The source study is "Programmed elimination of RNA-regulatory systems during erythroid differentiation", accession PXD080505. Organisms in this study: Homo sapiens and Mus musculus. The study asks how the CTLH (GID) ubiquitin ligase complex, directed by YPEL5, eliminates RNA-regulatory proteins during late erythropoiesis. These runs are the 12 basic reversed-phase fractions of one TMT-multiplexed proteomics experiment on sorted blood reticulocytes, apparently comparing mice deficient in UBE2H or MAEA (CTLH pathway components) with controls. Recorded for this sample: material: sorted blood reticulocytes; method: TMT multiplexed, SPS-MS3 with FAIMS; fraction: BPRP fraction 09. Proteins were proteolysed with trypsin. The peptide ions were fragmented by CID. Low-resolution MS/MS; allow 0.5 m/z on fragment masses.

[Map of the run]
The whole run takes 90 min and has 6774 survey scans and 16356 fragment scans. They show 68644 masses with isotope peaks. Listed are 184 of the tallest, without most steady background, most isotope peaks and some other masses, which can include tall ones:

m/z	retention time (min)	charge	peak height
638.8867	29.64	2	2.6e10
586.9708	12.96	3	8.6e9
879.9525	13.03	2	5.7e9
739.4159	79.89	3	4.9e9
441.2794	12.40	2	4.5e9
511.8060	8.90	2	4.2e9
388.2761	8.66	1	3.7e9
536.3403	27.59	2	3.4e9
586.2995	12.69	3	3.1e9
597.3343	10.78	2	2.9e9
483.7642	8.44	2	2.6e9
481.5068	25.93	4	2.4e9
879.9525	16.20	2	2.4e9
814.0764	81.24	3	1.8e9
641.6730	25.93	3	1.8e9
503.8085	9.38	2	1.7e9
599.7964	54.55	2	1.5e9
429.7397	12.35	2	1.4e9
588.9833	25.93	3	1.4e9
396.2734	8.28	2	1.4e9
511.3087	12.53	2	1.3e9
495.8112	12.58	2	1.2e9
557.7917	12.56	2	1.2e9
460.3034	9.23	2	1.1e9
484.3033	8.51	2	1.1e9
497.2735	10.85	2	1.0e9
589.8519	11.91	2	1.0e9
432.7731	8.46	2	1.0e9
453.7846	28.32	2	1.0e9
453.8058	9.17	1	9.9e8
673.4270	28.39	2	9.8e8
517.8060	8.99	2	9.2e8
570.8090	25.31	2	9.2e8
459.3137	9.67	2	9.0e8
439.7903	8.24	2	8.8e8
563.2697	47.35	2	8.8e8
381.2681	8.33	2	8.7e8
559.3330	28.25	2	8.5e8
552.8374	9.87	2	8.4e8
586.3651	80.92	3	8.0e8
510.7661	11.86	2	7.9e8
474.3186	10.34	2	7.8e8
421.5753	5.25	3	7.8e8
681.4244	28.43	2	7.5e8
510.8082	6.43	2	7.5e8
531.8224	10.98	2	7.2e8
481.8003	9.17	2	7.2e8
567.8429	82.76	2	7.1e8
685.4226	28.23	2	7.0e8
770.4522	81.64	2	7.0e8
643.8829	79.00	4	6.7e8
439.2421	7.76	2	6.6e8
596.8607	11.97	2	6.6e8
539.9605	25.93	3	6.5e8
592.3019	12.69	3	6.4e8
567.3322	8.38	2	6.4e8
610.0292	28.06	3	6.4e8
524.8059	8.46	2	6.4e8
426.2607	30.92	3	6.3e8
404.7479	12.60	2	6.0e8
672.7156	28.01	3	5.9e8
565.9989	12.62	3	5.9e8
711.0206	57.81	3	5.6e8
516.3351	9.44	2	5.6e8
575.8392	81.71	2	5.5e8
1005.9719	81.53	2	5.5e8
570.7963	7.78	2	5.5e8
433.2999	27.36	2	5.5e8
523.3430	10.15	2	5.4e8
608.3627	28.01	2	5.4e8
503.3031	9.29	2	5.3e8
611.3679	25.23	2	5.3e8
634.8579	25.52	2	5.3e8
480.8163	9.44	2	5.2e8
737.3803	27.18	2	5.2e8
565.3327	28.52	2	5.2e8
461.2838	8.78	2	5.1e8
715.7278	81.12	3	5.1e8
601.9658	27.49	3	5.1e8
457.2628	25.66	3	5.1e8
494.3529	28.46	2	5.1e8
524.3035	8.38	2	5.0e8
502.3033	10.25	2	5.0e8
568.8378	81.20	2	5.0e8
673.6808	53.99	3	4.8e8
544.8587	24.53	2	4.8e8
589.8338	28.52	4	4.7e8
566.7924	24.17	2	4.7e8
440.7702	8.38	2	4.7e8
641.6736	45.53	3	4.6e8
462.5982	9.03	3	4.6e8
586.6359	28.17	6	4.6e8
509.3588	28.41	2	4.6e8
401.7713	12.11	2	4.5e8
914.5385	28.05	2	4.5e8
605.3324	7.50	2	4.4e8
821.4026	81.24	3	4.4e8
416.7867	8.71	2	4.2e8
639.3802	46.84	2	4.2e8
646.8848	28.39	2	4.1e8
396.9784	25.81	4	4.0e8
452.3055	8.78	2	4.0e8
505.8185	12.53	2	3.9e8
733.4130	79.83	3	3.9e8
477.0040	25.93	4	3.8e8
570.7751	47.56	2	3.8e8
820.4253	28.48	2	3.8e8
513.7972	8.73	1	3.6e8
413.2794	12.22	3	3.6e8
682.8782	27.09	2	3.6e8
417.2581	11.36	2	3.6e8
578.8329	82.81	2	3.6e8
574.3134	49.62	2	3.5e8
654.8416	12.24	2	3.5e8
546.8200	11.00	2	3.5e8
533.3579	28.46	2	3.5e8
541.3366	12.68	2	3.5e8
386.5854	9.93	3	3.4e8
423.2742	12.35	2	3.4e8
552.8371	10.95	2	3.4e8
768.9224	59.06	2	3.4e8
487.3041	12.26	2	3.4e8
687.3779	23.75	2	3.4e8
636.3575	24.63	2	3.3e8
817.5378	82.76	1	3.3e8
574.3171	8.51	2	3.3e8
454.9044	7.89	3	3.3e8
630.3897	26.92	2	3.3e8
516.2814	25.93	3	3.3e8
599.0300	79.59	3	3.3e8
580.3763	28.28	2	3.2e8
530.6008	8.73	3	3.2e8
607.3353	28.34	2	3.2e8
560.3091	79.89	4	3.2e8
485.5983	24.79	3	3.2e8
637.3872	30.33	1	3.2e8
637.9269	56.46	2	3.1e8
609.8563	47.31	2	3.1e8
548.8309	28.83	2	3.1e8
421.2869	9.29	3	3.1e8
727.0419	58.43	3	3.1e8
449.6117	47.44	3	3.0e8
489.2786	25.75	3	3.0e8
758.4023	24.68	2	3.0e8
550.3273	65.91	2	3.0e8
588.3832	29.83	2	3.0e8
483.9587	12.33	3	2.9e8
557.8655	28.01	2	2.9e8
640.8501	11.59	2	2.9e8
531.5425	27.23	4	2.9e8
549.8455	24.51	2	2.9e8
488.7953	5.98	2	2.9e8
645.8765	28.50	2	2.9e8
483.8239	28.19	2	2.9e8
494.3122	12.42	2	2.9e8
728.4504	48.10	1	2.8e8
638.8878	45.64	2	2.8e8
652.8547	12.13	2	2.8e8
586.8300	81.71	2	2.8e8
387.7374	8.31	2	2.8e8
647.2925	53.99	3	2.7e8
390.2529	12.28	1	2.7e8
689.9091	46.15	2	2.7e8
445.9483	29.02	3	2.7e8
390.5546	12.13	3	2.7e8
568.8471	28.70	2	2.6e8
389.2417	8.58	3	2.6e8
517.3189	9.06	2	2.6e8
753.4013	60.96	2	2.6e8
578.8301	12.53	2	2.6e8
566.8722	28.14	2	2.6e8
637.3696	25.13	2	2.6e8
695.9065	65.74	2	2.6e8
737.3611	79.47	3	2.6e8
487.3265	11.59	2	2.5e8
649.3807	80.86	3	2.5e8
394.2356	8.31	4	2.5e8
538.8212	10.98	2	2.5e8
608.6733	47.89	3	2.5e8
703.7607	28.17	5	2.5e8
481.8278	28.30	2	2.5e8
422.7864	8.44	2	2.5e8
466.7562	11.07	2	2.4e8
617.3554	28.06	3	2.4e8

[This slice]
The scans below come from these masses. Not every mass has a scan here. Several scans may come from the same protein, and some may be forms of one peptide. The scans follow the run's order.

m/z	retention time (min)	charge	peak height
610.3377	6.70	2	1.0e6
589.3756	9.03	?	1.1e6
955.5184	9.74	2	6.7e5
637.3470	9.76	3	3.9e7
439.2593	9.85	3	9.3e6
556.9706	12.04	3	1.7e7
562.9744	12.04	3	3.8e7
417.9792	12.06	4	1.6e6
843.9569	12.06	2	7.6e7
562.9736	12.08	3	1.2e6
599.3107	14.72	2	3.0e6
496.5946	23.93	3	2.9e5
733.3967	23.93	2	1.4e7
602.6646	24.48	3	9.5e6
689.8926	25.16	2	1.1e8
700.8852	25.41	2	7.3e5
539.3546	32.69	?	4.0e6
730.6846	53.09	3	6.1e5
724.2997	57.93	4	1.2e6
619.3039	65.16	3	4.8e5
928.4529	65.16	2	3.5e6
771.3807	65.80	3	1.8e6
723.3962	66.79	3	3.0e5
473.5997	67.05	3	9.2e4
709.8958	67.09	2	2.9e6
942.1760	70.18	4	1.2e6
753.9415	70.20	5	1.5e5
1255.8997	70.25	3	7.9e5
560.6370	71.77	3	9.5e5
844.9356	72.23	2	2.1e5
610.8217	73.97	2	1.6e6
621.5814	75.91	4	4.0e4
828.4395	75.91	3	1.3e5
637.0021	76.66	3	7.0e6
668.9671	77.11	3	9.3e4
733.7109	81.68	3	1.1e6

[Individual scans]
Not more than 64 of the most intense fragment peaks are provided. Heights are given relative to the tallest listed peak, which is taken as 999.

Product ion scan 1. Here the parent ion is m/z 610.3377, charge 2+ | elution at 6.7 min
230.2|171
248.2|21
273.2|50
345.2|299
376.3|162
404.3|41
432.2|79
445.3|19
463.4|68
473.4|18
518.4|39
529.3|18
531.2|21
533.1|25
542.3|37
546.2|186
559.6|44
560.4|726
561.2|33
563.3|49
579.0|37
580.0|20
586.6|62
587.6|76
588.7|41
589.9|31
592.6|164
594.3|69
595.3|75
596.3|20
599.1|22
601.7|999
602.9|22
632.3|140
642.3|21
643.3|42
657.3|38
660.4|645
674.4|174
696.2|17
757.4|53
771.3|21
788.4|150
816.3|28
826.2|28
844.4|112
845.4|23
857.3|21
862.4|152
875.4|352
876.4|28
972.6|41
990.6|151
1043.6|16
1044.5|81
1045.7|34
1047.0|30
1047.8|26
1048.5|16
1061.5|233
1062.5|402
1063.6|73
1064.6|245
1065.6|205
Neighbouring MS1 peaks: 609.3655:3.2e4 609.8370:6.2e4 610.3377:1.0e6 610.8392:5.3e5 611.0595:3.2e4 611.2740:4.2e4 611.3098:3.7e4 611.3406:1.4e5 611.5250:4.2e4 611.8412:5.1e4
Marked peaks: 345.2 is b1 | 376.3 is y1 | 404.3 is a2 | 432.2 is b2 | 445.3 is y2-H2O | 463.4 is y2 | 518.4 is a3 | 529.3 is b3-NH3 | 542.3 is y3-H2O | 546.2 is b3 | 560.4 is y3 | 561.2 is y3 iso1 | 601.7 is precursor-H2O++ | 632.3 is a4 | 642.3 is b4-H2O | 643.3 is b4-NH3 | 657.3 is y4-NH3 | 660.4 is b4 | 674.4 is y4 | 757.4 is b5 | 788.4 is y5 | 844.4 is b6 | 845.4 is b6 iso1 | 875.4 is y6 | 876.4 is y6 iso1
Match: (tmt)-DSNNPSK(tmt)
Est. probability: 0.99
Source protein: Disks large-associated protein 5 (Dlgap5, Q8K4R9)

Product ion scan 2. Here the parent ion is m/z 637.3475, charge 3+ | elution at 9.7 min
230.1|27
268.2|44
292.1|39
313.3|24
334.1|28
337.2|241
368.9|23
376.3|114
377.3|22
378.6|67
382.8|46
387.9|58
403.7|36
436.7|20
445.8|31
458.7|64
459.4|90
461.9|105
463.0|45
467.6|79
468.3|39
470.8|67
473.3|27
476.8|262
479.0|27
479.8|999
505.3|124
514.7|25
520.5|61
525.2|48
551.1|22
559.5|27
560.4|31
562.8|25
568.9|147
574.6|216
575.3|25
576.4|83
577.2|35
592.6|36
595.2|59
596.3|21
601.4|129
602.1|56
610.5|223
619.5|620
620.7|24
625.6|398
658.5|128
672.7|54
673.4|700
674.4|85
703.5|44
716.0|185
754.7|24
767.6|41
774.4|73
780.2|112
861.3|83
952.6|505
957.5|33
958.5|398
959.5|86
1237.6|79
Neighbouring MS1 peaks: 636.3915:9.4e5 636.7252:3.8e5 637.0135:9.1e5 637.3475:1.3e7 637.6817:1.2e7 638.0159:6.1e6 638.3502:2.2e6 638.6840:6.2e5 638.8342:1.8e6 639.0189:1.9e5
Marked peaks: 334.1 is b3-H2O | 337.2 is y4++ | 376.3 is y1 | 377.3 is y1 iso1 | 387.9 is y5++ | 476.8 is b6++ | 479.8 is y7++ | 505.3 is y2 | 525.2 is b7++ | 568.9 is b8++ | 574.6 is y11+++ | 576.4 is y3 | 595.2 is b5 | 596.3 is b5 iso1 | 610.5 is b9-H2O++ | 619.5 is b9++ | 658.5 is y8++ | 673.4 is y4 | 674.4 is y4 iso1 | 703.5 is b11++ | 716.0 is y9++ | 774.4 is y5 | 780.2 is y10++ | 861.3 is y6 or y11++ | 952.6 is b6 | 958.5 is y7 | 959.5 is y7 iso1 | 1237.6 is b9
Match: STYQDK(tmt)PSTPAEK(tmt)
Est. probability: 0.99
Source protein: Calpastatin (Cast, P51125)

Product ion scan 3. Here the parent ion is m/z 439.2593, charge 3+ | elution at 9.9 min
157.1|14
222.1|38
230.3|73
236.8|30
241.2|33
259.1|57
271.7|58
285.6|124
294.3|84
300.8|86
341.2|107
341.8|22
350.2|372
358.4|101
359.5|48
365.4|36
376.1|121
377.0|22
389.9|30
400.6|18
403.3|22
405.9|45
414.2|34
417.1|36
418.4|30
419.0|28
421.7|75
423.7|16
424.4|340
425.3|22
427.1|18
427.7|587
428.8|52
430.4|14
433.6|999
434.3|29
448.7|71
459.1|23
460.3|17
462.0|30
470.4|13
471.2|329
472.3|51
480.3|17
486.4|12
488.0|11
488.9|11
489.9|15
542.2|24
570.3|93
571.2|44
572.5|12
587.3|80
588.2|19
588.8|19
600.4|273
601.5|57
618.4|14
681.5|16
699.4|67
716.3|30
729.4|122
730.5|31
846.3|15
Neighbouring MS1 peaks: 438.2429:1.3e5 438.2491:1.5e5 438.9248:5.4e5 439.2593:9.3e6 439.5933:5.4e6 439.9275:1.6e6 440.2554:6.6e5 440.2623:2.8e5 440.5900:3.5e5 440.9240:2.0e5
Marked peaks: 285.6 is y4-NH3++ or y4-H2O++ | 294.3 is y4++ | 300.8 is b3++ | 358.4 is b1 or y5++ | 365.4 is b4++ | 433.6 is precursor-H2O+++ | 471.2 is b2 | 472.3 is b2 iso1 | 570.3 is y4-NH3 | 587.3 is y4 | 588.2 is y4 iso1 | 600.4 is b3 | 601.5 is b3 iso1 | 716.3 is y5 | 729.4 is b4 | 730.5 is b4 iso1
Match: (tmt)-KLEEQQRR
Est. probability: 0.40
Next best: K(tmt)LEEQQRR (prob. 0.05)
Source protein: Nucleobindin-1 (NUCB1, Q02818, Homo sapiens), if the peptide is right

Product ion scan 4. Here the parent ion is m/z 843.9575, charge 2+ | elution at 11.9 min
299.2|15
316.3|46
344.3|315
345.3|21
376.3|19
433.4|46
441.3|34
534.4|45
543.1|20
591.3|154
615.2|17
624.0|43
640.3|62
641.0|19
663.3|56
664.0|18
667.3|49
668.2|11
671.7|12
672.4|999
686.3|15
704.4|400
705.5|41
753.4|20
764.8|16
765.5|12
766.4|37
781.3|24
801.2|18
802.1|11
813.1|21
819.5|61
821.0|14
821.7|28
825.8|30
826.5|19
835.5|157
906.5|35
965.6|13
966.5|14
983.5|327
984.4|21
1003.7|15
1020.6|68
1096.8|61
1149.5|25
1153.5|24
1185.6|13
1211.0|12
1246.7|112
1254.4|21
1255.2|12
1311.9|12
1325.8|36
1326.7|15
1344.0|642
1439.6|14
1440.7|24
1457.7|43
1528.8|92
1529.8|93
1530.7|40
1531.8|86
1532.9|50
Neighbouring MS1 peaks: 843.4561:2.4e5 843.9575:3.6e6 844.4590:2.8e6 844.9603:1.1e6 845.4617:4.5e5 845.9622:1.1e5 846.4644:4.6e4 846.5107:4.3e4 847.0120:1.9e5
Marked peaks: 316.3 is a1 | 344.3 is b1 | 433.4 is y2 | 441.3 is b2 | 534.4 is y3 | 591.3 is y4 | 624.0 is y10++ | 667.3 is b4 | 668.2 is b4 iso1 | 672.4 is y11++ | 704.4 is y5 | 705.5 is y5 iso1 | 753.4 is a5 | 781.3 is b5 | 819.5 is y6 | 906.5 is y7 | 983.5 is b7 | 984.4 is b7 iso1 | 1020.6 is y8 | 1149.5 is y9 | 1153.5 is b9 | 1246.7 is y10 | 1325.8 is y11-H2O
Match: (tmt)-NPPENSDIGTGK(tmt)
Est. probability: 0.99
Source protein: Eukaryotic translation initiation factor 5 (Eif5, P59325)

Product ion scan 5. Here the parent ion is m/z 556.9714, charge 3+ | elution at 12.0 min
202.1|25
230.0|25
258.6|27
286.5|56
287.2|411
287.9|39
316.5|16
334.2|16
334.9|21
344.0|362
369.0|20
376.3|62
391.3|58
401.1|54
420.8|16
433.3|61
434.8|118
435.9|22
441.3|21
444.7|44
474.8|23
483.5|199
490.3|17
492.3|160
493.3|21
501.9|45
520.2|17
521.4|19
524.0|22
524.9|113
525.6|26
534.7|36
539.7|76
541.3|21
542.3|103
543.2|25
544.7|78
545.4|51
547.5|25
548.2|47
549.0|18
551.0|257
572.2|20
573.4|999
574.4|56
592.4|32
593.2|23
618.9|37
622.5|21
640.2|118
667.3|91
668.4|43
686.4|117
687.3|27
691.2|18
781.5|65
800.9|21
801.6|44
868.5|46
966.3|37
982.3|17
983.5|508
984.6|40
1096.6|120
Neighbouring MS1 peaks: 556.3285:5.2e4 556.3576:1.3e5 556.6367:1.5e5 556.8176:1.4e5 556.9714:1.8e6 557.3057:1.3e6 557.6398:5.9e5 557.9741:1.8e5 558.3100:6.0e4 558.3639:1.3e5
Against scan 4, the neutral mass is about 18.01 Da lighter. Shared peaks include that scan's b2, b4, b5, b7 and y2. Shifted by that mass: that scan's y4 to 573.4, y5 to 686.4, y6 to 801.6.
Marked peaks: 287.2 is y4++ | 344.0 is y5++ | 376.3 is y1 | 433.3 is y2 | 434.8 is b6++ | 441.3 is b2 | 444.7 is y7++ | 483.5 is b7-H2O++ | 492.3 is b7++ | 501.9 is y8++ | 539.7 is b8-H2O++ | 551.0 is precursor-H2O+++ | 573.4 is y4 | 574.4 is y4 iso1 | 618.9 is b10++ | 667.3 is b4 | 686.4 is y5 | 687.3 is y5 iso1 | 781.5 is b5 | 801.6 is y6 | 868.5 is b6 | 983.5 is b7 | 1096.6 is b8
Match: (tmt)-NPPENSDIGT(-h2o)GK(tmt)
Est. probability: 0.90
Source protein: Eukaryotic translation initiation factor 5 (Eif5, P59325)

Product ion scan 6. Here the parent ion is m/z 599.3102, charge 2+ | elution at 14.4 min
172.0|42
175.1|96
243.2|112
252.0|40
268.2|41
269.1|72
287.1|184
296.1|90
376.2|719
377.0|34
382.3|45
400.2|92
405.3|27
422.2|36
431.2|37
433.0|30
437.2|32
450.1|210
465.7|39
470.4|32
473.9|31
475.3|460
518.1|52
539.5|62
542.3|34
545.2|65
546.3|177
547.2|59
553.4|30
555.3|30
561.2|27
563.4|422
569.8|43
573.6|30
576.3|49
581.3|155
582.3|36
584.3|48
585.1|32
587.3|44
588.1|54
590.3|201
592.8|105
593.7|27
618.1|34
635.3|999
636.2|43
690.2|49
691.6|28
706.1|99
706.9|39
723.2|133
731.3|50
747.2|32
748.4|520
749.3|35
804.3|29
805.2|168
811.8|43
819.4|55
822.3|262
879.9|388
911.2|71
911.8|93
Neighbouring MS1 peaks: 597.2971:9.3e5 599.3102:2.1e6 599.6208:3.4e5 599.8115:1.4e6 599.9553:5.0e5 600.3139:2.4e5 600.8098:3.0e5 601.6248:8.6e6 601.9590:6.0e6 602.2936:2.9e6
Marked peaks: 172.0 is b2 | 269.1 is b3-H2O | 287.1 is b3 | 376.2 is y1 | 433.0 is b4-NH3 | 450.1 is b4 | 475.3 is y2 | 545.2 is b5-H2O | 546.3 is b5-NH3 | 547.2 is b5-NH3 iso1 | 563.4 is b5 | 590.3 is precursor-H2O++ | 635.3 is y3 | 636.2 is y3 iso1 | 706.1 is b6-NH3 | 723.2 is b6 | 748.4 is y4 | 749.3 is y4 iso1 | 804.3 is b7-H2O | 805.2 is b7-NH3 | 822.3 is b7
Match: NGDYLC(cam)VK(tmt)
Est. probability: 0.99
Source protein: Eukaryotic translation initiation factor 3 subunit B (Eif3b, Q8JZQ9)

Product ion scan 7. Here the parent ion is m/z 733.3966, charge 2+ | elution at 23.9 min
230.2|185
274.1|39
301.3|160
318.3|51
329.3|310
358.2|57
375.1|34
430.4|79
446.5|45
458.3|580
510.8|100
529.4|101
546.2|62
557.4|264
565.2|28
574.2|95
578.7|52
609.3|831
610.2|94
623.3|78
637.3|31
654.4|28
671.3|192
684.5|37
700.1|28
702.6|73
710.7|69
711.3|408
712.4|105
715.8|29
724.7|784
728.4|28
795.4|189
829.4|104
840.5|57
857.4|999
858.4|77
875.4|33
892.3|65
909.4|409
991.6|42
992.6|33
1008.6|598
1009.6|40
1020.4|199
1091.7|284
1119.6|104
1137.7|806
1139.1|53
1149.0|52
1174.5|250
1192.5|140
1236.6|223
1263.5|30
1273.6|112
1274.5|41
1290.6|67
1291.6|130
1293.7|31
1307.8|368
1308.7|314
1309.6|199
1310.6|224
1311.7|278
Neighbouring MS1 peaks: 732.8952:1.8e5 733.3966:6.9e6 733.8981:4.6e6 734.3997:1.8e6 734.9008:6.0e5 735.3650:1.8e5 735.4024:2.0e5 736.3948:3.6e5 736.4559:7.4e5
Marked peaks: 274.1 is y2 | 301.3 is a1 | 329.3 is b1 | 358.2 is y3-NH3 | 375.1 is y3 | 430.4 is a2 | 458.3 is b2 | 529.4 is a3 | 557.4 is b3 | 609.3 is y5 | 610.2 is y5 iso1 | 654.4 is b4-NH3 | 671.3 is b4 | 711.3 is b5-NH3 | 712.4 is b5-NH3 iso1 | 724.7 is precursor-H2O++ | 728.4 is b5 | 795.4 is y7 | 829.4 is a6 | 840.5 is b6-NH3 | 857.4 is b6 | 858.4 is b6 iso1 | 892.3 is y8-NH3 | 909.4 is y8 | 991.6 is y9-NH3 | 1008.6 is y9 | 1009.6 is y9 iso1 | 1020.4 is b7 | 1091.7 is b8 | 1119.6 is y10-H2O | 1137.7 is y10 | 1174.5 is b9-H2O | 1192.5 is b9 | 1273.6 is b10-H2O | 1274.5 is b10-H2O iso1 | 1291.6 is b10
Match: (tmt)-VEVNGEYATVR
Est. probability: 0.99
Source protein: Tubulin-specific chaperone E (Tbce, Q8CIV8)

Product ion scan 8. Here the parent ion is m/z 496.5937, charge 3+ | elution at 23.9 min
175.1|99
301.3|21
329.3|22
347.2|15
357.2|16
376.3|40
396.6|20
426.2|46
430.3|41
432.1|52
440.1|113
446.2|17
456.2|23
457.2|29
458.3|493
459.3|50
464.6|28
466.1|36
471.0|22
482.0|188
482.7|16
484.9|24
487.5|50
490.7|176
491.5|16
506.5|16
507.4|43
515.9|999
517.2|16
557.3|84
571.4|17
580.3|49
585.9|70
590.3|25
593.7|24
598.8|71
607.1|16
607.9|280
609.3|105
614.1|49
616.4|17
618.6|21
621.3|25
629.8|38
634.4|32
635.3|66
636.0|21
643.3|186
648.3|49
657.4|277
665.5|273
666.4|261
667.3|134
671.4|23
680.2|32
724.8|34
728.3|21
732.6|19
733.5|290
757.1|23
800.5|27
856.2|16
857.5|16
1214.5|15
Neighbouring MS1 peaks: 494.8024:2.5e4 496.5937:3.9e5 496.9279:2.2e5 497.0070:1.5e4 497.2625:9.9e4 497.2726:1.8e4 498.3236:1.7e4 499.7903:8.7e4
Relative to scan 7, this peptide measures about 21.98 Da heavier. Shared peaks include scan 7's b1, b2, b4, b5 and y5. Shifted by that mass: scan 7's b9 to 1214.5.
Marked peaks: 175.1 is y1 | 301.3 is a1 | 329.3 is b1 | 430.3 is a2 | 440.1 is b6++ or b2-H2O | 457.2 is y8-H2O++ | 458.3 is b2 | 459.3 is b2 iso1 | 466.1 is y8++ | 490.7 is precursor-H2O+++ | 515.9 is y9++ | 557.3 is b3 or b8++ | 580.3 is y10++ | 598.8 is b9-H2O++ | 607.9 is b9++ | 609.3 is y5 | 643.3 is a4 | 648.3 is b10-H2O++ | 657.4 is b10++ | 671.4 is b4 | 728.3 is b5 | 1214.5 is b9
Match: (tmt)-VEVNGEYATVR, carrying a sodium ion in place of a proton (+21.982 Da) at an undetermined site
Est. probability: 0.90
Source protein: Tubulin-specific chaperone E (Tbce, Q8CIV8)

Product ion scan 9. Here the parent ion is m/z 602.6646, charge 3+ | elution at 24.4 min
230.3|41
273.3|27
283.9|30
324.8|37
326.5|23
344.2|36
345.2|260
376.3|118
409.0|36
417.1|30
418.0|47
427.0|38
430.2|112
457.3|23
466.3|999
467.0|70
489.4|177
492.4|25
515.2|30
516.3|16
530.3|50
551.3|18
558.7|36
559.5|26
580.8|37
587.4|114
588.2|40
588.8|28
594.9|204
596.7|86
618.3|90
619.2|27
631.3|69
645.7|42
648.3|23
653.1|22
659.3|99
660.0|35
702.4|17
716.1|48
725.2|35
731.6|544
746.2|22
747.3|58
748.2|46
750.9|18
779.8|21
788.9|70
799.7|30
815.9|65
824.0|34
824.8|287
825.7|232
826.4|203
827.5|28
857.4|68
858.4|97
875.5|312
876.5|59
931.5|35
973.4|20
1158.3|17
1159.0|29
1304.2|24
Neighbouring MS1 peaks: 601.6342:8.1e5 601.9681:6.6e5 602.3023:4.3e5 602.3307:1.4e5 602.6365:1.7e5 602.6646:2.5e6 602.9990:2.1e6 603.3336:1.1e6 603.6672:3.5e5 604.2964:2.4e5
Marked peaks: 324.8 is b3++ | 345.2 is b1 | 376.3 is y1 | 466.3 is b6++ | 489.4 is y2 | 492.4 is b2 | 530.3 is b7++ | 594.9 is b8++ | 596.7 is precursor-H2O+++ | 618.3 is y3 | 619.2 is y3 iso1 | 659.3 is b9++ | 716.1 is b10++ | 731.6 is y10++ | 875.5 is y5 | 876.5 is y5 iso1 | 931.5 is b6
Match: (tmt)-DFRPADQEEIK(tmt)
Est. probability: 0.99
Source protein: Terminal nucleotidyltransferase 5C (Tent5c, Q5SSF7)

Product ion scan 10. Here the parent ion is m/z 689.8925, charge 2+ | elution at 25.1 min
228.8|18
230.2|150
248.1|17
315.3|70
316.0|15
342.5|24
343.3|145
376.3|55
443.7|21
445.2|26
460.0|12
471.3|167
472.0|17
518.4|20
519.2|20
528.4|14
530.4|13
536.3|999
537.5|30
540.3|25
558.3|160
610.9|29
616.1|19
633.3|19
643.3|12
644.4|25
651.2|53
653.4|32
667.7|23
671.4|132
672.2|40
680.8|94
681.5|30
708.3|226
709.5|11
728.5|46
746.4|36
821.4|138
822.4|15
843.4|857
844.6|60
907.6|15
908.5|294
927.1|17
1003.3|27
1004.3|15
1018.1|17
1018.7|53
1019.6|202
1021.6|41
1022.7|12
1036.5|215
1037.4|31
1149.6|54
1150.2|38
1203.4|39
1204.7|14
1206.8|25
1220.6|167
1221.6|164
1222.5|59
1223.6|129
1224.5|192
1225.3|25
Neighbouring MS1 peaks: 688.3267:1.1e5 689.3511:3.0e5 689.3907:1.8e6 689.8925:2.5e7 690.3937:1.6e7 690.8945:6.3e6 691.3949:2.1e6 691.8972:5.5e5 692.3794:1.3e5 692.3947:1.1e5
Marked peaks: 315.3 is a1 | 343.3 is b1 | 376.3 is y1 | 471.3 is b2 | 519.2 is y2-NH3 | 530.4 is a3 | 536.3 is y2 | 540.3 is b3-H2O | 558.3 is b3 | 651.2 is y3 | 653.4 is b4-H2O | 671.4 is b4 | 680.8 is precursor-H2O++ | 708.3 is y4 | 728.5 is b5 | 821.4 is y5 | 822.4 is y5 iso1 | 843.4 is b6 | 844.6 is b6 iso1 | 908.5 is y6 | 1003.3 is b7 | 1004.3 is b7 iso1 | 1036.5 is y7 | 1037.4 is y7 iso1
Match: (tmt)-IQSLGDC(cam)K(tmt)
Est. probability: 0.99
Source protein: Alanine--tRNA ligase, cytoplasmic (Aars1, Q8BGQ7)

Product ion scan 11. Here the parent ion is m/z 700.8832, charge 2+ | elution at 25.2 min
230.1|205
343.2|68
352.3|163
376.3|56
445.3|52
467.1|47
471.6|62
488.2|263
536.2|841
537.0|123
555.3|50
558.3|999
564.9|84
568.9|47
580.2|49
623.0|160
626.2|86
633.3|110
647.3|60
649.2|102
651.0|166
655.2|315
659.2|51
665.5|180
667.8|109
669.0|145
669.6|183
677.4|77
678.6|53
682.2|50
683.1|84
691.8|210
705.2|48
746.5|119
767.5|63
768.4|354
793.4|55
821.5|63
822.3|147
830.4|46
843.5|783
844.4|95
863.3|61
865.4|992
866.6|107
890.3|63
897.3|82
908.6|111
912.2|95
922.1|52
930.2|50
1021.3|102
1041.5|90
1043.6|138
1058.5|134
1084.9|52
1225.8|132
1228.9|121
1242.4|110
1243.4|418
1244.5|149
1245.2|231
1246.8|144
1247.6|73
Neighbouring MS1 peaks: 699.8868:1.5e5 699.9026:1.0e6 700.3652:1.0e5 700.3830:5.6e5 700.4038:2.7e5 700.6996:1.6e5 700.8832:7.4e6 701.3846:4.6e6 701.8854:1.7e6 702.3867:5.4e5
Relative to scan 10, this peptide measures about 21.98 Da heavier. The peaks in common include scan 10's b1, b3, y1 and y2. Moved by the same mass: that scan's b6 to 865.4, y5 to 843.5, y7 to 1058.5.
Marked peaks: 343.2 is b1 | 376.3 is y1 | 536.2 is y2 | 558.3 is b3 | 655.2 is y3-H2O | 691.8 is precursor-H2O++ | 843.5 is y5 | 844.4 is y5 iso1 | 865.4 is b6 | 1041.5 is y7-NH3 | 1058.5 is y7
Match: (tmt)-IQSLGDC(cam)K(tmt), carrying a sodium ion in place of a proton (+21.982 Da) at an undetermined site
Est. probability: 0.90
Source protein: Alanine--tRNA ligase, cytoplasmic (Aars1, Q8BGQ7)

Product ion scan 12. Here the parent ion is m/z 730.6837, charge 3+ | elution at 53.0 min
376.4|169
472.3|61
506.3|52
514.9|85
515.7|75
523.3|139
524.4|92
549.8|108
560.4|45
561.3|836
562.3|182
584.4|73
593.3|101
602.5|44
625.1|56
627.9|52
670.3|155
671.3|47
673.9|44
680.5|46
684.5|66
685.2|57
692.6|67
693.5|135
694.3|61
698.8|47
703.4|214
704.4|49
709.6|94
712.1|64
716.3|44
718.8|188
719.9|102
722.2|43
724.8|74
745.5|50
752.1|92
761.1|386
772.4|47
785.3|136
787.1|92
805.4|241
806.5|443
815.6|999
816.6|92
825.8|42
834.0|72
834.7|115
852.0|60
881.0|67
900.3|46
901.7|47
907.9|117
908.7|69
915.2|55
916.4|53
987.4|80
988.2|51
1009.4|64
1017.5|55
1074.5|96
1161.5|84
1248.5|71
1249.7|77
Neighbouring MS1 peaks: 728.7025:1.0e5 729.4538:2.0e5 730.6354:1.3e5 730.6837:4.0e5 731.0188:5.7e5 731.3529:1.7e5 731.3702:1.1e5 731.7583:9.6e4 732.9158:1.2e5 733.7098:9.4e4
Marked peaks: 376.4 is y1 | 523.3 is y2 | 549.8 is b8-H2O++ | 561.3 is b3 | 562.3 is b3 iso1 | 593.3 is b9-H2O++ | 602.5 is b9++ | 670.3 is y3 | 671.3 is y3 iso1 | 693.5 is y10++ | 703.4 is b11++ | 761.1 is b12++ | 785.3 is y4 | 805.4 is b5 | 806.5 is y12-H2O++ | 815.6 is y12++ | 834.7 is b13++ | 987.4 is y6 | 988.2 is y6 iso1 | 1074.5 is y7 | 1161.5 is y8 | 1248.5 is y9
Match: (tmt)-ESDPFHSSSSDDFFK(tmt)
Est. probability: 0.99
Source protein: Epidermal growth factor receptor substrate 15-like 1 (Eps15l1, Q60902)

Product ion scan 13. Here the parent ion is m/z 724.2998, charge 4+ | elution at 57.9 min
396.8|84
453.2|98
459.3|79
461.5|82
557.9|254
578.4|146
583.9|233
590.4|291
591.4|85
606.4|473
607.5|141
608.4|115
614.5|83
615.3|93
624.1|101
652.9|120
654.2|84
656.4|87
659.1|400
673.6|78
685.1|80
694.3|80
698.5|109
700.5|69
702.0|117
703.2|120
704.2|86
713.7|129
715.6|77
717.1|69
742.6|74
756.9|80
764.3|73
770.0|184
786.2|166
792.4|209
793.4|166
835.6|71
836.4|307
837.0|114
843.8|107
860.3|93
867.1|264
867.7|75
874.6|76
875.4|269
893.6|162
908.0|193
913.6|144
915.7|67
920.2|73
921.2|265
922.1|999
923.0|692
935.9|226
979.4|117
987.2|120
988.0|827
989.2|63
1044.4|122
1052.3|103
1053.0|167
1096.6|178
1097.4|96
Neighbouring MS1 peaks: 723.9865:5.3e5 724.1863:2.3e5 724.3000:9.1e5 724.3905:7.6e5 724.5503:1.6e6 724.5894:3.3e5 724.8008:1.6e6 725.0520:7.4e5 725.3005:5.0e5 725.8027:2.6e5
Marked peaks: no assignments
Match: not identified

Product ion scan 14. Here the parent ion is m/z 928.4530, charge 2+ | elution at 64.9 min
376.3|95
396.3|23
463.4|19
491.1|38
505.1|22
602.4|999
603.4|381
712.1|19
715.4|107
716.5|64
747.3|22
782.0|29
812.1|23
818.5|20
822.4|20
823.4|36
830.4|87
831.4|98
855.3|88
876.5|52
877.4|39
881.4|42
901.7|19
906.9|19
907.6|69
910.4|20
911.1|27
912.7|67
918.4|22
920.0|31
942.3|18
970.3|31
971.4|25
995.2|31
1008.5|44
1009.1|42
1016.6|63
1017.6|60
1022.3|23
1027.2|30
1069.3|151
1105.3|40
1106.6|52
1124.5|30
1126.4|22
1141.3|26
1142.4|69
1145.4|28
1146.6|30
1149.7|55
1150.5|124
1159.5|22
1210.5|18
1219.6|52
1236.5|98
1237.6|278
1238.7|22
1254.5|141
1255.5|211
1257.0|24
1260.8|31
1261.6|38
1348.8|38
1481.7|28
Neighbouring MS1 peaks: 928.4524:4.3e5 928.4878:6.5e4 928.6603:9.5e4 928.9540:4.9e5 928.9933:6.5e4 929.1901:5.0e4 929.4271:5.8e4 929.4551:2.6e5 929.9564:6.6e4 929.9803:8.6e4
Marked peaks: 376.3 is y1 | 396.3 is b3 | 602.4 is y3 | 603.4 is y3 iso1 | 715.4 is y4 | 716.5 is y4 iso1 | 822.4 is b7-H2O | 830.4 is y5 | 1008.5 is b8-H2O | 1016.6 is y6 | 1141.3 is b9 | 1236.5 is b10-H2O | 1254.5 is b10 | 1260.8 is y8
Match: YMTISDEWDIPEK(tmt)
Est. probability: 0.99
Source protein: Eukaryotic translation initiation factor 3 subunit B (Eif3b, Q8JZQ9)

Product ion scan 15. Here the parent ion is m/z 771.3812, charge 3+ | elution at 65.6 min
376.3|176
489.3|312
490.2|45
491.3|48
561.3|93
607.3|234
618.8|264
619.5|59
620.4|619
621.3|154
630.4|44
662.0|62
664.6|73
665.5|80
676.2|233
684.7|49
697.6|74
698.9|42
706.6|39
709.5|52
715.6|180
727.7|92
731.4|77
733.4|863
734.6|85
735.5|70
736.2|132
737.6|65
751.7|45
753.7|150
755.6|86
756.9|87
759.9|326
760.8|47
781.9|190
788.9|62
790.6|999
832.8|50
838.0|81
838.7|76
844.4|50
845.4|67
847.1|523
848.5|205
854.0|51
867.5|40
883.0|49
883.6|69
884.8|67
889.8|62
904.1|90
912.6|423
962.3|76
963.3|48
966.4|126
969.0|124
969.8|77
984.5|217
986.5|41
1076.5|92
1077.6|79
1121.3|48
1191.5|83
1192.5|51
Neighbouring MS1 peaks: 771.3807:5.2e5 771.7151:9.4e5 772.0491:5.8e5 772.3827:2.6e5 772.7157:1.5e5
Marked peaks: 376.3 is y1 | 489.3 is y2 | 490.2 is y2 iso1 | 561.3 is b7++ | 607.3 is b3 | 618.8 is b8++ | 620.4 is y3 | 621.3 is y3 iso1 | 676.2 is b9++ | 715.6 is y10++ | 733.4 is y4 | 734.6 is y4 iso1 | 736.2 is b4 | 788.9 is y11++ | 790.6 is b11++ | 838.0 is b12-H2O++ | 847.1 is b12++ | 848.5 is y5 | 912.6 is b13++ | 966.4 is b6-H2O | 969.0 is b14++ | 984.5 is b6 or y14++ | 1076.5 is y7 | 1077.6 is y7 iso1 | 1121.3 is b7 | 1191.5 is y8 | 1192.5 is y8 iso1
Match: (tmt)-DFDEFTHDNNDIMLK(tmt)
Est. probability: 0.99
Source protein: RIKEN cDNA 2700097O09 gene (2700097O09Rik, Q6PGK3)

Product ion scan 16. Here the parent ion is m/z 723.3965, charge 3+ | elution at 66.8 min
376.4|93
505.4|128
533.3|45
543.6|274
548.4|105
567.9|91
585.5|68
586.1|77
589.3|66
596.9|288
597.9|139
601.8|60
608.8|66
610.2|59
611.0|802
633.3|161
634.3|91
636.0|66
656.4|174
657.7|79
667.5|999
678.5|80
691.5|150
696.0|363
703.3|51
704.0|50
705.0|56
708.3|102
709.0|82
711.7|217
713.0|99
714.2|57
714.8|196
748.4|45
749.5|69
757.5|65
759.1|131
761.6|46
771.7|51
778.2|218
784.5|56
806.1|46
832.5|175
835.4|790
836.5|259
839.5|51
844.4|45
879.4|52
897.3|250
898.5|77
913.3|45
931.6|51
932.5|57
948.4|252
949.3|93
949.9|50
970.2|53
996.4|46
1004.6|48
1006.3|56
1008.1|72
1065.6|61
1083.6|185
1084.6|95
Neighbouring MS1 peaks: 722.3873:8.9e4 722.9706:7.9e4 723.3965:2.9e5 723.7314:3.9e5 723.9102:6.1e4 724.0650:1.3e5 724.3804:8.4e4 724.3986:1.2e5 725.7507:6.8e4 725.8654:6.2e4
Marked peaks: 376.4 is y1 | 505.4 is y2 | 543.6 is y8++ | 585.5 is b3 | 611.0 is b9++ | 656.4 is b4 | 667.5 is b10++ | 691.5 is y4 | 696.0 is b11++ | 708.3 is y11++ | 759.1 is b13-H2O++ | 778.2 is y5 | 832.5 is b14++ | 835.4 is y6 | 836.5 is y6 iso1 | 897.3 is b15++ or b7 | 948.4 is y7 | 949.3 is y7 iso1 | 1083.6 is b8 | 1084.6 is b8 iso1
Match: (tmt)-LLEAPGSWHLGSGEEK(tmt)
Est. probability: 0.99
Source protein: Kell blood group glycoprotein homolog (Kel, Q9EQF2)

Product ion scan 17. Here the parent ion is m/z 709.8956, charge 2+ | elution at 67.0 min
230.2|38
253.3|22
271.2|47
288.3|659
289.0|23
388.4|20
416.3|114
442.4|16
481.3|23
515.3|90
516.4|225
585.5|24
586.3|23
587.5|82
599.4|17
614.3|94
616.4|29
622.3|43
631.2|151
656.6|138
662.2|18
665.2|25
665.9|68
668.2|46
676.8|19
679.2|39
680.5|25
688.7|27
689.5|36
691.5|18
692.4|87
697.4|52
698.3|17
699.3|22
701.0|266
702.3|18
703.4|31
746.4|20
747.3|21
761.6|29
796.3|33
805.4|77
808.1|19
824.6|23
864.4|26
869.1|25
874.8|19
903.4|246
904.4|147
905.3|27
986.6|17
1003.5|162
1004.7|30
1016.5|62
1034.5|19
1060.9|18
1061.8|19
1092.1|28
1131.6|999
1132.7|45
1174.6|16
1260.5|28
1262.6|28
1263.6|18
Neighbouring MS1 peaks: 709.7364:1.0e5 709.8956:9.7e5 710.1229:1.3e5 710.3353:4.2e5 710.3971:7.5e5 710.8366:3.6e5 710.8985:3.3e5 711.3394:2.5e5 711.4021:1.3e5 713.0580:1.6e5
Marked peaks: 271.2 is y2-NH3 | 288.3 is y2 | 416.3 is b1 | 515.3 is b2 | 516.4 is y4 | 614.3 is b3 | 631.2 is y5 | 701.0 is precursor-H2O++ | 805.4 is y7 | 903.4 is b6 | 904.4 is y8 | 905.3 is y8 iso1 | 1003.5 is y9 | 1004.7 is y9 iso1 | 1016.5 is b7 | 1131.6 is b8 | 1132.7 is b8 iso1
Match: (tmt)-WVVSSDLDLR
Est. probability: 0.99
Source protein: F-box only protein 9 (Fbxo9, Q8BK06)

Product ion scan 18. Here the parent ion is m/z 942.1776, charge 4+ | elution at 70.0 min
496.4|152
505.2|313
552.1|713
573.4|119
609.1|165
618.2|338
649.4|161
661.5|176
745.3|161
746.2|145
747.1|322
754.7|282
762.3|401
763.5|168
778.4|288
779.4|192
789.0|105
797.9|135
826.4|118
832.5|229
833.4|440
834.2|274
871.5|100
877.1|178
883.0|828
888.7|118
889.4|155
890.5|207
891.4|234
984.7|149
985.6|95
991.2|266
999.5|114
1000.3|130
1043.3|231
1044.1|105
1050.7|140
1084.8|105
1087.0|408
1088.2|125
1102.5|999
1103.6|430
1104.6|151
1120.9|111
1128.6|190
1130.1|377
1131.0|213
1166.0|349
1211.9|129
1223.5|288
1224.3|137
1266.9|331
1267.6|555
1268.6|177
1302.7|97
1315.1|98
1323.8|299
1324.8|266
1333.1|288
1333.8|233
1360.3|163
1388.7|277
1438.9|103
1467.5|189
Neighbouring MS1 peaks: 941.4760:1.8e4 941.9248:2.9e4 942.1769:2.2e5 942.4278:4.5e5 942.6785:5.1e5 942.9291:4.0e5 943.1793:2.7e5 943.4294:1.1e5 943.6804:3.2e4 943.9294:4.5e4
Marked peaks: 505.2 is y5 | 618.2 is y6 | 649.4 is b4 | 747.1 is y14++ | 762.3 is b5 | 763.5 is b5 iso1 | 778.4 is y7 | 833.4 is b6 | 834.2 is b6 iso1 | 890.5 is y17++ or b7 | 891.4 is y8 | 999.5 is y19++ | 1102.5 is y11 | 1103.6 is y11 iso1 | 1128.6 is b22-H2O++ | 1130.1 is y22++ | 1166.0 is y23++ | 1266.9 is y25++ | 1438.9 is y29++
Match: (tmt)-GC(cam)TTLAGTGDASDASSSFAESAFNEPGGLC(cam)IGESGR
Est. probability: 0.90
Source protein: NHL repeat-containing protein 2 (Nhlrc2, Q8BZW8)

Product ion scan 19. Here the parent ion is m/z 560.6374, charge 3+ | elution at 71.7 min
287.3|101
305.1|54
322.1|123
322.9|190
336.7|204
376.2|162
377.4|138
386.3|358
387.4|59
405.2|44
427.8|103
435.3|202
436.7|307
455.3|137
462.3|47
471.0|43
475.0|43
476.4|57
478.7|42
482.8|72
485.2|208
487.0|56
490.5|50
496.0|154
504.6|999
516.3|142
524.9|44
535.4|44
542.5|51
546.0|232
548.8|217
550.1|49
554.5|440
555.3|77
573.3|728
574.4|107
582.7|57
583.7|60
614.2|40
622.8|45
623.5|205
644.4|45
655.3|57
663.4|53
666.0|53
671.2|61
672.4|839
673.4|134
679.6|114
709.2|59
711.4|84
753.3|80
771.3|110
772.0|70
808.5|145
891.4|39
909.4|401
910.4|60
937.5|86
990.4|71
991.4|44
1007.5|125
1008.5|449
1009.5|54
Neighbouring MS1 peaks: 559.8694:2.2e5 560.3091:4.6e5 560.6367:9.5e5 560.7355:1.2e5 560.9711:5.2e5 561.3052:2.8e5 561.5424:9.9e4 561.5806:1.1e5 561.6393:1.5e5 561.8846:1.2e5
Marked peaks: 287.3 is b1 | 322.1 is y2 | 336.7 is b5++ | 386.3 is b6++ | 427.8 is b7-H2O++ | 435.3 is y3 | 436.7 is b7++ | 455.3 is y7++ | 485.2 is b8++ | 496.0 is y8-H2O++ | 504.6 is y8++ | 516.3 is b3 | 554.5 is y9++ | 555.3 is b4-H2O | 573.3 is b4 | 574.4 is b4 iso1 | 623.5 is b10++ | 644.4 is a5 | 672.4 is b5 | 673.4 is b5 iso1 | 711.4 is y5 | 808.5 is y6 | 891.4 is y7-H2O | 909.4 is y7 | 910.4 is y7 iso1 | 1008.5 is y8 | 1009.5 is y8 iso1
Match: (tmt)-GTQGVVTN(-nh3)FEIFR
Est. probability: 0.75
Source protein: Eukaryotic translation initiation factor 3 subunit B (Eif3b, Q8JZQ9), if the peptide is right

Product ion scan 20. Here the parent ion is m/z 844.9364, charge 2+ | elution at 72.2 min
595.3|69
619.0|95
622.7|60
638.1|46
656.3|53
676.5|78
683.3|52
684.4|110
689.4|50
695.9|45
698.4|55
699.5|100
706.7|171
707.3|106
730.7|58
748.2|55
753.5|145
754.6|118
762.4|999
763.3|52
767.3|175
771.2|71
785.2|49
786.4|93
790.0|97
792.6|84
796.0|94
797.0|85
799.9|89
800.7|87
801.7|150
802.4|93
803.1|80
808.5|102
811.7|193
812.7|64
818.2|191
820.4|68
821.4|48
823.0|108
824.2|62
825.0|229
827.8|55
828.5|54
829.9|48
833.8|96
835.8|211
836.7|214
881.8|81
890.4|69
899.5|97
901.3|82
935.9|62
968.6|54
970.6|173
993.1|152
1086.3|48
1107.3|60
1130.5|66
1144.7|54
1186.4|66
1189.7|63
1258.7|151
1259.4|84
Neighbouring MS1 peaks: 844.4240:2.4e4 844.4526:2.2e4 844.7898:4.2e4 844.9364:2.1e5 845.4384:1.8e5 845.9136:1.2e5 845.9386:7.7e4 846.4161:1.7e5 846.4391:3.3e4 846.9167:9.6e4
Marked peaks: 699.5 is b4 | 762.4 is b11++ | 786.4 is b5 | 835.8 is precursor-H2O++ | 899.5 is b6 | 970.6 is b7 | 1130.5 is b8 | 1258.7 is b9
Match: (tmt)-ENLLSLAC(cam)QHQF
Est. probability: 0.99
Source protein: E3 ubiquitin-protein ligase ARIH2 (Arih2, Q9Z1K6)

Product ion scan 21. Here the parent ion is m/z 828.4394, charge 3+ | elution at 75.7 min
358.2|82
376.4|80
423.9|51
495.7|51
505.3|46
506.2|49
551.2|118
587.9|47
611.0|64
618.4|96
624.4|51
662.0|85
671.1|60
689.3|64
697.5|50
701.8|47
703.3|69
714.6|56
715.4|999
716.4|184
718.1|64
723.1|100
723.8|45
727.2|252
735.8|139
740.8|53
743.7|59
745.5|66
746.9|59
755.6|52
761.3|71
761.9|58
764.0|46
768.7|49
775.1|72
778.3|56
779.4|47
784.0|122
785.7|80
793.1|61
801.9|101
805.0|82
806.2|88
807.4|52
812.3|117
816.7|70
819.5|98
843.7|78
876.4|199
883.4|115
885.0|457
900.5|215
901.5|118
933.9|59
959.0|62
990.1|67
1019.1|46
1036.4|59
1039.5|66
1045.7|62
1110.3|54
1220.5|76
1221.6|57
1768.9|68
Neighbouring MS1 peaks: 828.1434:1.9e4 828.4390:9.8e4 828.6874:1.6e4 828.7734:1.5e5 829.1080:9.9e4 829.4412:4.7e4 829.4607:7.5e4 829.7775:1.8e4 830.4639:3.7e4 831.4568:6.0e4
Marked peaks: 358.2 is y1-H2O or y4++ | 376.4 is y1 | 505.3 is y2 | 551.2 is y8++ | 611.0 is b10++ | 618.4 is y3 | 697.5 is y4-H2O | 715.4 is y4 | 716.4 is y4 iso1 | 727.2 is b12-H2O++ or b12-NH3++ | 735.8 is b12++ | 812.3 is b14-H2O++ or b14-NH3++ | 876.4 is b15-NH3++ or b15-H2O++ | 883.4 is y6-NH3 | 885.0 is b15++ | 900.5 is y6 | 901.5 is y6 iso1 | 990.1 is b17++ | 1045.7 is b18-H2O++ | 1110.3 is y17++ | 1220.5 is b10 | 1221.6 is b10 iso1 | 1768.9 is b15
Match: YTDHLQSYVIYSLGQPLEK(tmt)
Est. probability: 0.99
Source protein: Exocyst complex component 1 (Exoc1, Q8R3S6)

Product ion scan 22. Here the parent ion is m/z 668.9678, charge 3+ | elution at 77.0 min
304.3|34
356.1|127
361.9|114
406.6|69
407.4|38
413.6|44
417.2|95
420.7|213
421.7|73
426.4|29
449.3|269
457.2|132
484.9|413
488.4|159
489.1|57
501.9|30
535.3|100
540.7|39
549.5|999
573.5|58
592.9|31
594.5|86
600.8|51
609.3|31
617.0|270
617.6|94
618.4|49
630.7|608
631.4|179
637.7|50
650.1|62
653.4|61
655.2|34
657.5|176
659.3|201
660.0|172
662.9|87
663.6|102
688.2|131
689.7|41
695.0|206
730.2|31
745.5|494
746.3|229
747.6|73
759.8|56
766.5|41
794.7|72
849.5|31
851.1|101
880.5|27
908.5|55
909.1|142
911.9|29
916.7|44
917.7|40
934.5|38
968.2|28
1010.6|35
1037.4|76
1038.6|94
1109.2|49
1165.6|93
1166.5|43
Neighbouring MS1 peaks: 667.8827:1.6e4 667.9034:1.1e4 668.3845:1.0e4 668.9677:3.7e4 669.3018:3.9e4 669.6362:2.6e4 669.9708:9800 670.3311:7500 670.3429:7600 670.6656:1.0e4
Marked peaks: no assignments
Match: no confident match

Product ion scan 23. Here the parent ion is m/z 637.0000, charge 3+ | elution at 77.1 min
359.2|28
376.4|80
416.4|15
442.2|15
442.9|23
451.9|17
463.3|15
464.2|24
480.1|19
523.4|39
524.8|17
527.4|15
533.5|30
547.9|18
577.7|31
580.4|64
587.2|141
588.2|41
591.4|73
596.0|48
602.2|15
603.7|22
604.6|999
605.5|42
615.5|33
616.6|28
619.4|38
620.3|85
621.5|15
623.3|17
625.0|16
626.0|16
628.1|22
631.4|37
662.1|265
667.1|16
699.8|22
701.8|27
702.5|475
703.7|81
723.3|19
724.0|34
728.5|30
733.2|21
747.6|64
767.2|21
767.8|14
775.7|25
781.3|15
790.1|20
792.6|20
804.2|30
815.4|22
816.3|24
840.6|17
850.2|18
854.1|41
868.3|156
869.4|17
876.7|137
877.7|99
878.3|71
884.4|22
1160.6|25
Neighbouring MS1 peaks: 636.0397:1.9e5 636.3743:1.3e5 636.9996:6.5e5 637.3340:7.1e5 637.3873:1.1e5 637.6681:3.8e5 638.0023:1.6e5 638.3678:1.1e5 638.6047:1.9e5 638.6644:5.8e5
Marked peaks: 359.2 is b1 | 587.2 is b3 | 588.2 is b3 iso1 | 591.4 is b8++ | 604.6 is y10++ | 615.5 is y5 | 662.1 is y11++ | 702.5 is b4 | 728.5 is y6 | 747.6 is b11++ | 804.2 is b12++ | 815.4 is b5 | 868.3 is b13++
Match: (tmt)-ELDDISQEIAQLQR plus a sodium ion in place of a proton (+21.982 Da), site not determined
Est. probability: 0.90
Source protein: Epidermal growth factor receptor substrate 15-like 1 (Eps15l1, Q60902)

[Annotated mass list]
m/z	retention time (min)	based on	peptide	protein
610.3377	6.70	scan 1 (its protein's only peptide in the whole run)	(tmt)-DSNNPSK(tmt)	Dlgap5 (rests on one peptide)
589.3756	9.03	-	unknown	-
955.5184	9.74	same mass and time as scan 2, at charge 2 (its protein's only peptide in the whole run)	STYQDK(tmt)PSTPAEK(tmt)	Cast (rests on one peptide)
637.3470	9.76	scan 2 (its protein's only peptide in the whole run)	STYQDK(tmt)PSTPAEK(tmt)	Cast (rests on one peptide)
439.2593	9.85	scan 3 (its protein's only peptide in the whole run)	(tmt)-KLEEQQRR (only a guess)	NUCB1, if the peptide is right (rests on one peptide)
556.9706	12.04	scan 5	(tmt)-NPPENSDIGT(-h2o)GK(tmt)	Eif5
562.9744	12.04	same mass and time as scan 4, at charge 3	(tmt)-NPPENSDIGTGK(tmt)	Eif5
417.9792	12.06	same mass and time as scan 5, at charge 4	(tmt)-NPPENSDIGT(-h2o)GK(tmt)	Eif5
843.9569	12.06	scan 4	(tmt)-NPPENSDIGTGK(tmt)	Eif5
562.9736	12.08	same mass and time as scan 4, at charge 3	(tmt)-NPPENSDIGTGK(tmt)	Eif5
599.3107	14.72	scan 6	NGDYLC(cam)VK(tmt)	Eif3b
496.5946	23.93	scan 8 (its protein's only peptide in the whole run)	(tmt)-VEVNGEYATVR plus a sodium ion in place of a proton (+21.982 Da), site not determined	Tbce (rests on one peptide)
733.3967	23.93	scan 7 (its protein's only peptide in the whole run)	(tmt)-VEVNGEYATVR	Tbce (rests on one peptide)
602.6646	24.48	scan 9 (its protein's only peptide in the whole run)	(tmt)-DFRPADQEEIK(tmt)	Tent5c (rests on one peptide)
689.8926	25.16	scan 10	(tmt)-IQSLGDC(cam)K(tmt)	Aars1
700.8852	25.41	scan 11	(tmt)-IQSLGDC(cam)K(tmt) with a sodium ion in place of a proton (+21.982 Da); the site is not settled	Aars1
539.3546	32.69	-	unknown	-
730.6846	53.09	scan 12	(tmt)-ESDPFHSSSSDDFFK(tmt)	Eps15l1
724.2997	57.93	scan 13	unknown	-
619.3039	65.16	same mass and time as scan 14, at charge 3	YMTISDEWDIPEK(tmt)	Eif3b
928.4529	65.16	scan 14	YMTISDEWDIPEK(tmt)	Eif3b
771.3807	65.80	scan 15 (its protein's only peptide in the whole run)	(tmt)-DFDEFTHDNNDIMLK(tmt)	RIKEN cDNA 2700097O09 gene (Q6PGK3) (rests on one peptide)
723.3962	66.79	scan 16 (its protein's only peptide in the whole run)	(tmt)-LLEAPGSWHLGSGEEK(tmt)	Kel (rests on one peptide)
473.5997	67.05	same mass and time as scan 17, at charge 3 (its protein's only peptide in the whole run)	(tmt)-WVVSSDLDLR	Fbxo9 (rests on one peptide)
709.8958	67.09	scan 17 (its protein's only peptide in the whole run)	(tmt)-WVVSSDLDLR	Fbxo9 (rests on one peptide)
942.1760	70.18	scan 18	(tmt)-GC(cam)TTLAGTGDASDASSSFAESAFNEPGGLC(cam)IGESGR	Nhlrc2
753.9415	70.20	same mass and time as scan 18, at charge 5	(tmt)-GC(cam)TTLAGTGDASDASSSFAESAFNEPGGLC(cam)IGESGR	Nhlrc2
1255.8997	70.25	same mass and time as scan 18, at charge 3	(tmt)-GC(cam)TTLAGTGDASDASSSFAESAFNEPGGLC(cam)IGESGR	Nhlrc2
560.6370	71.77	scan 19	(tmt)-GTQGVVTN(-nh3)FEIFR (uncertain)	Eif3b, if the peptide is right
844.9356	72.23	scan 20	(tmt)-ENLLSLAC(cam)QHQF	Arih2
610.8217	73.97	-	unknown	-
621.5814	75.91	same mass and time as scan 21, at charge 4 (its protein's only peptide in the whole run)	YTDHLQSYVIYSLGQPLEK(tmt)	Exoc1 (rests on one peptide)
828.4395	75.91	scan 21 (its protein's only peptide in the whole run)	YTDHLQSYVIYSLGQPLEK(tmt)	Exoc1 (rests on one peptide)
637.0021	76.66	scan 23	(tmt)-ELDDISQEIAQLQR with a sodium ion in place of a proton (+21.982 Da); the site is not settled	Eps15l1
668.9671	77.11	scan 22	unknown	-
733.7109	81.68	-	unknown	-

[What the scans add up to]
- Scans 6 and 14: 2 peptides of Eukaryotic translation initiation factor 3 subunit B (Eif3b, Q8JZQ9). These scans cover residues 261-273 and 511-518 of its 803 residues. Scan 19 may belong here too.
- Scans 12 and 23: 2 peptides of Epidermal growth factor receptor substrate 15-like 1 (Eps15l1, Q60902). These scans cover residues 383-396 and 663-677 of its 907 residues.